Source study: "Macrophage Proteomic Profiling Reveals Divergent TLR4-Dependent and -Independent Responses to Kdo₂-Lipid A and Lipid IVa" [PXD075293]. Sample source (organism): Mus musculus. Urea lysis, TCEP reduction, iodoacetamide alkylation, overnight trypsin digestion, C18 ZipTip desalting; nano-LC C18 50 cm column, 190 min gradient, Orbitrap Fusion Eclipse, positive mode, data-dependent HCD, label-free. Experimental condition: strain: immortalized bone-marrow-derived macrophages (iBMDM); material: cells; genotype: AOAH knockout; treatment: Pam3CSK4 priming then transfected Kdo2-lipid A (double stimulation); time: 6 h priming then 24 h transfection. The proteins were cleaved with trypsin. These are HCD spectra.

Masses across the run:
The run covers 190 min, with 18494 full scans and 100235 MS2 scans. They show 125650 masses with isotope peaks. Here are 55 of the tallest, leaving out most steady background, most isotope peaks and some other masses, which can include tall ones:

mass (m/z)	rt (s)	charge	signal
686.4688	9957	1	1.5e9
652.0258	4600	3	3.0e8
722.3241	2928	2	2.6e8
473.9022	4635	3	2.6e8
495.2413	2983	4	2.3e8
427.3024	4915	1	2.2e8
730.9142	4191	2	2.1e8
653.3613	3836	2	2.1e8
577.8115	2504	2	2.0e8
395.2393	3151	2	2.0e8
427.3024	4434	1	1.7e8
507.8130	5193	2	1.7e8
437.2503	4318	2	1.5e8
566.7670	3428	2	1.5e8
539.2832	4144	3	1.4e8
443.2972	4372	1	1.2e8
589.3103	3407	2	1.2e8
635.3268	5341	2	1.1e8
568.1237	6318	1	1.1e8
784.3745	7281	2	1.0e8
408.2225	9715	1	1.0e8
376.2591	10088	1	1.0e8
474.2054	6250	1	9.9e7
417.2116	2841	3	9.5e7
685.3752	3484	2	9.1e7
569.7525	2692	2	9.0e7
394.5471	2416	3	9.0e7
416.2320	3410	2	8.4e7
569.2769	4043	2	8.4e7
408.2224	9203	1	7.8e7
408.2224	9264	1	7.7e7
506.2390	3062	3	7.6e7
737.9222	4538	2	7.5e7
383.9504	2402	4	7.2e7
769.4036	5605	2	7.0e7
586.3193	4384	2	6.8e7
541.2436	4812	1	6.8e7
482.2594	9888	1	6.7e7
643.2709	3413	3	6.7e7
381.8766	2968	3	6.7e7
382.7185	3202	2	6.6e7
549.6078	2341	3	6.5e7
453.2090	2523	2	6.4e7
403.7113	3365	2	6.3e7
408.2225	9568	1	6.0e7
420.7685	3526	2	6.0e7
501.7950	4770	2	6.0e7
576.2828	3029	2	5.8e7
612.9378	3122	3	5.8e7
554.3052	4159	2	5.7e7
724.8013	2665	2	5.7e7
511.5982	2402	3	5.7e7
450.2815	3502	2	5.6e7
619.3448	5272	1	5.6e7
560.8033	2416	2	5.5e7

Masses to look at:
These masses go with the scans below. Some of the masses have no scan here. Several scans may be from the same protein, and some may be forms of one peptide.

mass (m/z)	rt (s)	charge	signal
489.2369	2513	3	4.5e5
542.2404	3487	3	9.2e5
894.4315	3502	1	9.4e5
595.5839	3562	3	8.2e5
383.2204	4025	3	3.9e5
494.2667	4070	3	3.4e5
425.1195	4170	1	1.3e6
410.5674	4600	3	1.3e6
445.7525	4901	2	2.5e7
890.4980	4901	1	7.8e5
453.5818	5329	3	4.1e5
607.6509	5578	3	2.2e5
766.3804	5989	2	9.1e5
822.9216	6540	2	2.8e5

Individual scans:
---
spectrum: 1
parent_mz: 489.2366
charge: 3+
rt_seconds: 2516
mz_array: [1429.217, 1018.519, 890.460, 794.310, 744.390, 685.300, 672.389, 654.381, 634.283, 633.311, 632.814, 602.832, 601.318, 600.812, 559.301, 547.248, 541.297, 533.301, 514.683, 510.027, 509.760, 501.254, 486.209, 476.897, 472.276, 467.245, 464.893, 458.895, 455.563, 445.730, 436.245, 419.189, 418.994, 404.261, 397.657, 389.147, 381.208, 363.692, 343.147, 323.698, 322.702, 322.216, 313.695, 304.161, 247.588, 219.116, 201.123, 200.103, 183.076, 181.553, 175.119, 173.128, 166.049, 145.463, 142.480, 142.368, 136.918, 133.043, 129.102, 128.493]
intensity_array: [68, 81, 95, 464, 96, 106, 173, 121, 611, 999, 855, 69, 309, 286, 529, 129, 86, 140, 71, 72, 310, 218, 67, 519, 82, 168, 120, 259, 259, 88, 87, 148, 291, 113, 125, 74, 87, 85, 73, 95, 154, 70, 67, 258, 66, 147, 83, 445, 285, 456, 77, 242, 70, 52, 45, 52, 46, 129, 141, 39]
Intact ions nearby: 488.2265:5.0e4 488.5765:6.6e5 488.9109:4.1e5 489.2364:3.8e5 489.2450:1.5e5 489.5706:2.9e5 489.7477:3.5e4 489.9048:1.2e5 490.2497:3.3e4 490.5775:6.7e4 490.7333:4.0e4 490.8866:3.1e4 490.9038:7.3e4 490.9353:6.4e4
Candidates:
1. SIKETIC(cam)SQDER [0.99]
Peak identities:
175.119,y1
304.161,y2
419.189,y3
547.248,y4
634.283,y5
794.310,y6
397.657,y6^2+
201.123,b2
672.389,b6
389.147,y6-NH3^2+
541.297,b5-H2O
654.381,b6-H2O
173.128,a2
472.276,internal IKET
133.043,imm. C(cam)

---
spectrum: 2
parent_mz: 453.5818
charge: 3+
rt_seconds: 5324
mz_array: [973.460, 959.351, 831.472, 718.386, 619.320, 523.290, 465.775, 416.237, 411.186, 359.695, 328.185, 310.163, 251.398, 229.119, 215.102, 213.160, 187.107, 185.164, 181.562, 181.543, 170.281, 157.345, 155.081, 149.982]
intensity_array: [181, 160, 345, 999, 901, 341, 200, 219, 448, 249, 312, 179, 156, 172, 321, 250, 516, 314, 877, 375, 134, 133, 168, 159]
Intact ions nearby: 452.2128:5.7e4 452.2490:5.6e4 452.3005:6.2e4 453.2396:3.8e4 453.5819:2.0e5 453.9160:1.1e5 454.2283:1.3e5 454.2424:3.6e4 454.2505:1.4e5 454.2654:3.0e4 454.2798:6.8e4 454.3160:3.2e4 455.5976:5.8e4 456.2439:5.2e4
Candidates:
1. EALDVIVSTFHK [0.90]
Peak identities:
619.320,y5
310.163,y5^2+
718.386,y6
359.695,y6^2+
831.472,y7
416.237,y7^2+
465.775,y8^2+
523.290,y9^2+
411.186,b4-H2O
185.164,internal VI-CO
187.107,internal VS
213.160,internal VI
215.102,internal DV
229.119,internal LD
328.185,internal LDV

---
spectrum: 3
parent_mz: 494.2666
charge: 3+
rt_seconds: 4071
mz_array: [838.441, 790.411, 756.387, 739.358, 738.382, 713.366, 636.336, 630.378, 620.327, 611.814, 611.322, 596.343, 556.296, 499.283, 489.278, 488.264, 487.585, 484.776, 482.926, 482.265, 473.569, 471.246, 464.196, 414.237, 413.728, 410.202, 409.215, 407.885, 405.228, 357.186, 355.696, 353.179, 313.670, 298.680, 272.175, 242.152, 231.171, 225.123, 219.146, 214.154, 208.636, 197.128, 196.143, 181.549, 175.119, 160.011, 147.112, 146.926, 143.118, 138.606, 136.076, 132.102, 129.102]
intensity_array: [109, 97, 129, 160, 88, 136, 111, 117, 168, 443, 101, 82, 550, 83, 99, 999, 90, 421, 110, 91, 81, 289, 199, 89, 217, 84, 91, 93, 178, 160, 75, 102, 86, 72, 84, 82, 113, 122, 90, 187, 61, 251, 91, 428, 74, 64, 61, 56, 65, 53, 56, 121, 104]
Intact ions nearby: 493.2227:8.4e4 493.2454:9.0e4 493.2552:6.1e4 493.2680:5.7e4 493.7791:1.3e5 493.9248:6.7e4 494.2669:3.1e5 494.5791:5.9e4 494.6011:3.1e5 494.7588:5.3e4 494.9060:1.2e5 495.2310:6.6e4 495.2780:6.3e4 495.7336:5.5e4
Candidates:
1. QLQGLDLSHNSLR [0.99]
Peak identities:
175.119,y1
489.278,y4
313.670,y5^2+
713.366,y6
357.186,y6^2+
413.728,y7^2+
471.246,y8^2+
556.296,y10^2+
620.327,y11^2+
242.152,b2
611.322,y11-H2O^2+
611.814,y11-NH3^2+
225.123,b2-NH3
353.179,b3-NH3
409.215,b4-H2O
410.202,b4-NH3
838.441,b8-NH3
214.154,a2
488.264,p-H2O^3+

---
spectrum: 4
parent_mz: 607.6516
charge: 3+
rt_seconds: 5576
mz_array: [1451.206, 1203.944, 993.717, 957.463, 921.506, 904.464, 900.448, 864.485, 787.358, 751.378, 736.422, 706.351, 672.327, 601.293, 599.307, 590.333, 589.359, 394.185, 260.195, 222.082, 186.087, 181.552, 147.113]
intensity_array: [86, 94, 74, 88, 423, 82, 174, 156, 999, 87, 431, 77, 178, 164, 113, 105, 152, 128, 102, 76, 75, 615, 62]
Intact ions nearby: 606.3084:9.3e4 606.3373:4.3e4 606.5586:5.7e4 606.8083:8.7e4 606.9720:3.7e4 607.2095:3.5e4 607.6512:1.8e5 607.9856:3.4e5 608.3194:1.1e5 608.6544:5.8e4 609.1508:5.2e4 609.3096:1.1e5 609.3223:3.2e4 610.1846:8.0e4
Candidates:
1. RVDTEADLGQFTDIIK [0.99]
Peak identities:
147.113,y1
260.195,y2
589.359,y5
736.422,y6
864.485,y7
921.506,y8
601.293,b5
672.327,b6
787.358,b7
394.185,b7^2+
900.448,b8
957.463,b9
904.464,y8-NH3
186.087,internal GQ

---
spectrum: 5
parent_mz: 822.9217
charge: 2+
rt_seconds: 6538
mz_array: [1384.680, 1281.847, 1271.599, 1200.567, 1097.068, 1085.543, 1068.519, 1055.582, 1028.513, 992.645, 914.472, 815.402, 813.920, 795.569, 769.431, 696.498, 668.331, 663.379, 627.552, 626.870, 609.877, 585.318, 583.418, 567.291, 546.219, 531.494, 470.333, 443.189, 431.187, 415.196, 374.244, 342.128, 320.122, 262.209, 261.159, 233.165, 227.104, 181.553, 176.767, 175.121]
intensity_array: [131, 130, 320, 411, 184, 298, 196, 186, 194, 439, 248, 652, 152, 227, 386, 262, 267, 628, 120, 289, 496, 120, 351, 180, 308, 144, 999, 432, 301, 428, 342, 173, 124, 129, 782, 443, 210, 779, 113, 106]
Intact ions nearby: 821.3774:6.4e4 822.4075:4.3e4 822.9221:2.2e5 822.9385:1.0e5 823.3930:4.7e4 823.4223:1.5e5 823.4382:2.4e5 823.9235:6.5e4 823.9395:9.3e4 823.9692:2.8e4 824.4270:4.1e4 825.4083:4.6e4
Candidates:
1. IFLADGNVFTTGFSR [0.99]
Peak identities:
175.121,y1
567.291,y5
668.331,y6
815.402,y7
914.472,y8
1028.513,y9
1085.543,y10
1200.567,y11
1271.599,y12
1384.680,y13
261.159,b2
374.244,b3
1068.519,y10-NH3
233.165,a2
813.920,p-H2O^2+

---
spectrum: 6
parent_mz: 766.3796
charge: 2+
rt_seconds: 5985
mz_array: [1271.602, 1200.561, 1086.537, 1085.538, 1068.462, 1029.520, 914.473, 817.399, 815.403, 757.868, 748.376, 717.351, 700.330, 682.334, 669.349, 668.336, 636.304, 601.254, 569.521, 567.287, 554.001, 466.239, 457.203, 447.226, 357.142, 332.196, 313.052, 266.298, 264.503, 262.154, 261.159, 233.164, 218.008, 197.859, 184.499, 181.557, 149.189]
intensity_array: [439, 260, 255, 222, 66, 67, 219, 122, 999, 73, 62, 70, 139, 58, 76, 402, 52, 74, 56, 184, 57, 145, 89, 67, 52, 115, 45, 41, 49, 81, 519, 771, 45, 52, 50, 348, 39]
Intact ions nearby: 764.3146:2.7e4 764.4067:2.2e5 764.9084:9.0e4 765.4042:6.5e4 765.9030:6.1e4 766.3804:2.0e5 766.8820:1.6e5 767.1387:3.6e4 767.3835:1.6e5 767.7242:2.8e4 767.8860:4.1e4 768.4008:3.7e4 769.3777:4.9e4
Against scan 5, the neutral mass is about 113.08 Da lighter. Shared peaks include scan 5's y5, y6, y7, y8, y10, y11 and y12. Moved by the same mass: scan 5's b3 to 261.159 (b2 here).
Candidates:
1. FLADGNVFTTGFSR [0.99]
Peak identities:
262.154,y2
466.239,y4
567.287,y5
668.336,y6
815.403,y7
914.473,y8
1085.538,y10
1200.561,y11
1271.602,y12
636.304,y12^2+
261.159,b2
332.196,b3
447.226,b4
717.351,b7
700.330,b7-NH3
233.164,a2
757.868,p-NH3^2+
1086.537,y10 M+1

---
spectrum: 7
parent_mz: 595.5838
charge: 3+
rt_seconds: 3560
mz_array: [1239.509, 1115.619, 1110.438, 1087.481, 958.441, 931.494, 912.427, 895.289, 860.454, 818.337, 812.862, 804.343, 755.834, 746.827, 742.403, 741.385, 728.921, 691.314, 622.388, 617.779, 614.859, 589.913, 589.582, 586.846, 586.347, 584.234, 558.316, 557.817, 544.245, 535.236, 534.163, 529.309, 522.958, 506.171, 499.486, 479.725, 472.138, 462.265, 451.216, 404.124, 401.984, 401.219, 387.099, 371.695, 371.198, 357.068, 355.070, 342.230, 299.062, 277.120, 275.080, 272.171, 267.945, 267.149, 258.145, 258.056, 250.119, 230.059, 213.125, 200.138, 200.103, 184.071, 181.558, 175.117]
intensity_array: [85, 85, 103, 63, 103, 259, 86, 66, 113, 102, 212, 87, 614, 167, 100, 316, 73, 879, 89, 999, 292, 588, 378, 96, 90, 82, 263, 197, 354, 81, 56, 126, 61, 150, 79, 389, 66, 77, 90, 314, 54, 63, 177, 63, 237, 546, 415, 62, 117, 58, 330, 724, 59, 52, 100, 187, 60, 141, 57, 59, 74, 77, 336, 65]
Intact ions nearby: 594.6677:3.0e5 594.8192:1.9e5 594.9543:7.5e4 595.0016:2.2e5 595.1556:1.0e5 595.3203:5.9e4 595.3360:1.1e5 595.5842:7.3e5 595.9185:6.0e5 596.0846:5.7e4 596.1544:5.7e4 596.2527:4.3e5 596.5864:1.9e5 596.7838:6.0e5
Candidates:
1. C(cam)NEFFEGC(cam)PDKEPR [0.99]
Peak identities:
175.117,y1
272.171,y2
401.219,y3
529.309,y4
741.385,y6
371.198,y6^2+
451.216,y7^2+
958.441,y8
479.725,y8^2+
1087.481,y9
544.245,y9^2+
617.779,y10^2+
691.314,y11^2+
755.834,y12^2+
812.862,y13^2+
275.080,b2
404.124,b3
535.236,y9-H2O^2+
746.827,y12-H2O^2+
804.343,y13-NH3^2+
258.056,b2-NH3
387.099,b3-NH3
534.163,b4-NH3
589.582,p-H2O^3+
589.913,p-NH3^3+
258.145,internal KE
277.120,internal EF

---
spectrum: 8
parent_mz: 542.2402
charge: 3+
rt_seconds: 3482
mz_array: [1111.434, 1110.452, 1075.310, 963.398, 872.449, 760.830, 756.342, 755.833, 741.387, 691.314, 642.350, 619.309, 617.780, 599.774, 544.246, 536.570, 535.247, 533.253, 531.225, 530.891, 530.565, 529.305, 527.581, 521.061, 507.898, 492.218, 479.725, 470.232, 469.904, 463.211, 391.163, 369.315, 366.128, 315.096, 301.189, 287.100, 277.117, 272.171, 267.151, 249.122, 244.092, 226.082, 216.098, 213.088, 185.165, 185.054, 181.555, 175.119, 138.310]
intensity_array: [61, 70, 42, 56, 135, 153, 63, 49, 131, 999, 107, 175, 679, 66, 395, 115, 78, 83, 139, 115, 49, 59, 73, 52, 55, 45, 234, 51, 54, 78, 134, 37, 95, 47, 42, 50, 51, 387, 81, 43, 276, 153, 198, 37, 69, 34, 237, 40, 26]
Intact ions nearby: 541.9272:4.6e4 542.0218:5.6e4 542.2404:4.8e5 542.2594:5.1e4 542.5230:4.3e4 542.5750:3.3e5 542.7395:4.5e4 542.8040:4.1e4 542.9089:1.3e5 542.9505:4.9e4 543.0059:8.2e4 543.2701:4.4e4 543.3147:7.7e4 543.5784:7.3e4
Compared with scan 7, this peptide measures about 160.03 Da lighter. Recurring here: scan 7's y2, y4, y6, y8^2+, y9^2+, y10^2+, y11^2+ and y12^2+. Moved by the same mass: that scan's b3 to 244.092 (b2 here).
Candidates:
1. NEFFEGC(cam)PDKEPR [0.99]
Peak identities:
175.119,y1
272.171,y2
529.305,y4
741.387,y6
479.725,y8^2+
544.246,y9^2+
617.780,y10^2+
691.314,y11^2+
755.833,y12^2+
244.092,b2
391.163,b3
535.247,y9-H2O^2+
226.082,b2-H2O
216.098,a2
536.570,p-NH3^3+
213.088,internal PD
249.122,internal EF-CO
277.117,internal EF

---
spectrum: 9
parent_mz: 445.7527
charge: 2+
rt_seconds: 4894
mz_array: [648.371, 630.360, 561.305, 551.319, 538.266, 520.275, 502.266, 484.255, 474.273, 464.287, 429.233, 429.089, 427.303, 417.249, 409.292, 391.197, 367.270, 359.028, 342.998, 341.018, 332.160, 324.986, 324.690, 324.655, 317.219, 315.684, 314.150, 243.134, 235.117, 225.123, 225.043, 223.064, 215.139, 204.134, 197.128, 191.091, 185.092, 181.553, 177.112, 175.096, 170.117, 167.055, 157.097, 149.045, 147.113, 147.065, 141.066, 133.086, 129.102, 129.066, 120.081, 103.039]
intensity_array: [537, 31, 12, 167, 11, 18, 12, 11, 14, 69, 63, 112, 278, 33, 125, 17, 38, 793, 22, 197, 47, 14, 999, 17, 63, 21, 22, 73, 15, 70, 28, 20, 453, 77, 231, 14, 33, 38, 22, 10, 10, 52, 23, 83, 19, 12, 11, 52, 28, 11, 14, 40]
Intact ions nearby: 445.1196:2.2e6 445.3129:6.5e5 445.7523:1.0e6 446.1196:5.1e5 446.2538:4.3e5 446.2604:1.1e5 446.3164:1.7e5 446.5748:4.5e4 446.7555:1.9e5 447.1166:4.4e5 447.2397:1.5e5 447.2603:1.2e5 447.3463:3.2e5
Candidates:
1. ELPSFLGK [0.99]
Peak identities:
147.113,y1
204.134,y2
317.219,y3
464.287,y4
551.319,y5
648.371,y6
324.690,y6^2+
243.134,b2
129.102,y1-H2O
630.360,y6-H2O
315.684,y6-H2O^2+
225.123,b2-H2O
215.139,a2
157.097,internal PS-CO
185.092,internal PS
314.150,internal PSF-H2O
332.160,internal PSF
502.266,internal PSFLG
120.081,imm. F

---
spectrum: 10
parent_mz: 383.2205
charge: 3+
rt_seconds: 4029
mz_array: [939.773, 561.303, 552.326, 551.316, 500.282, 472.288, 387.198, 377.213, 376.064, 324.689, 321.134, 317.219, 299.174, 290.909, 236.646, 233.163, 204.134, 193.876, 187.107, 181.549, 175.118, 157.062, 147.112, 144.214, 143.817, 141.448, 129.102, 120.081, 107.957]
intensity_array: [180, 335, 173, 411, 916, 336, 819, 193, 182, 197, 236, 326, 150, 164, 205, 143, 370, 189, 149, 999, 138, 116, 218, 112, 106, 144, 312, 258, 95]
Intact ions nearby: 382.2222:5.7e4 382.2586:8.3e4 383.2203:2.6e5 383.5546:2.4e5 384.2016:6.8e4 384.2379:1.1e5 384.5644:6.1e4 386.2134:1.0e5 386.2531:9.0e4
Against scan 9, this peptide measures about 257.15 Da heavier. The peaks in common include that scan's y1, y2, y3, y5 and y6^2+. Moved by the same mass: that scan's b2 to 500.282 (b4 here).
Candidates:
1. TRELPSFLGK [0.99]
Peak identities:
147.112,y1
204.134,y2
317.219,y3
551.316,y5
324.689,y6^2+
387.198,b3
500.282,b4
299.174,b5^2+
129.102,y1-H2O
187.107,y2-NH3
472.288,a4
377.213,p-H2O^3+
120.081,imm. F

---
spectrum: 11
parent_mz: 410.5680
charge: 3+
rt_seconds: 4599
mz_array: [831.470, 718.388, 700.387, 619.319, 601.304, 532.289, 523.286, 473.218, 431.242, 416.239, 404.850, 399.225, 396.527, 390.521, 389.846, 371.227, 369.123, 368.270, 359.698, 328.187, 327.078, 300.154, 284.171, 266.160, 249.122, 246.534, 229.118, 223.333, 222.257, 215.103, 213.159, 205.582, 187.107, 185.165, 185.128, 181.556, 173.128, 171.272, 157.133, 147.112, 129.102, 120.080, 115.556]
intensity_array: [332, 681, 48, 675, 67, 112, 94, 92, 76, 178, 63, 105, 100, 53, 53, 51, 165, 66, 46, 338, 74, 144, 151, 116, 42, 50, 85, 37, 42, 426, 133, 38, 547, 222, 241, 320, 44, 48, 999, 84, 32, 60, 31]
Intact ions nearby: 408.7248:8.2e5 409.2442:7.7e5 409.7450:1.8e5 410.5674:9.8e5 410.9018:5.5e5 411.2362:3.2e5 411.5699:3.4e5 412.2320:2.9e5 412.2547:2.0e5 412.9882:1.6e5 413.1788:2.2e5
Against scan 2, the neutral mass is about 129.04 Da lighter. Shared peaks include scan 2's y5, y6, y6^2+, y7, y7^2+ and y9^2+.
Candidates:
1. ALDVIVSTFHK [0.99]
Peak identities:
147.112,y1
284.171,y2
431.242,y3
532.289,y4
619.319,y5
718.388,y6
359.698,y6^2+
831.470,y7
416.239,y7^2+
523.286,y9^2+
185.128,b2
300.154,b3
399.225,b4
129.102,y1-H2O
266.160,y2-H2O
601.304,y5-H2O
157.133,a2
371.227,a4
185.165,internal VI-CO
187.107,internal VS
213.159,internal VI
215.103,internal DV
229.118,internal LD
249.122,internal TF
328.187,internal LDV
120.080,imm. F

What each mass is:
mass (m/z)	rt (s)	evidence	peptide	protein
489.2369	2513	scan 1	SIKETIC(cam)SQDER	Coro1c
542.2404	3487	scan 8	NEFFEGC(cam)PDKEPR	S100a4
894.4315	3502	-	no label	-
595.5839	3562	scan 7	C(cam)NEFFEGC(cam)PDKEPR	S100a4
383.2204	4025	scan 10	TRELPSFLGK	S100a4
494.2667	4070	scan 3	QLQGLDLSHNSLR	Cd14
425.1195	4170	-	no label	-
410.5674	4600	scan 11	ALDVIVSTFHK	S100a4
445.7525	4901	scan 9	ELPSFLGK	S100a4
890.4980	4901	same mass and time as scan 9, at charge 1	ELPSFLGK	S100a4
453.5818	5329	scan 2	EALDVIVSTFHK	S100a4
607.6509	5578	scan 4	RVDTEADLGQFTDIIK	Cd14
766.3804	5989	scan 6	FLADGNVFTTGFSR	Coro1c
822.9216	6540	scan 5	IFLADGNVFTTGFSR	Coro1c

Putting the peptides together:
- Scans 1, 5 and 6: 3 peptides of Coronin-1C (Coro1c, Q9WUM4). These scans cover residues 225-239 and 450-461 of its 474 residues.
- Scans 2, 7, 8, 9, 10 and 11: 6 peptides of Protein S100-A4 (S100a4, P07091). These scans cover residues 7-18, 39-48 and 86-99 of its 101 residues.
- Scans 3 and 4: 2 peptides of Monocyte differentiation antigen CD14 (Cd14, P10810). These scans cover residues 68-83 and 246-258 of its 366 residues.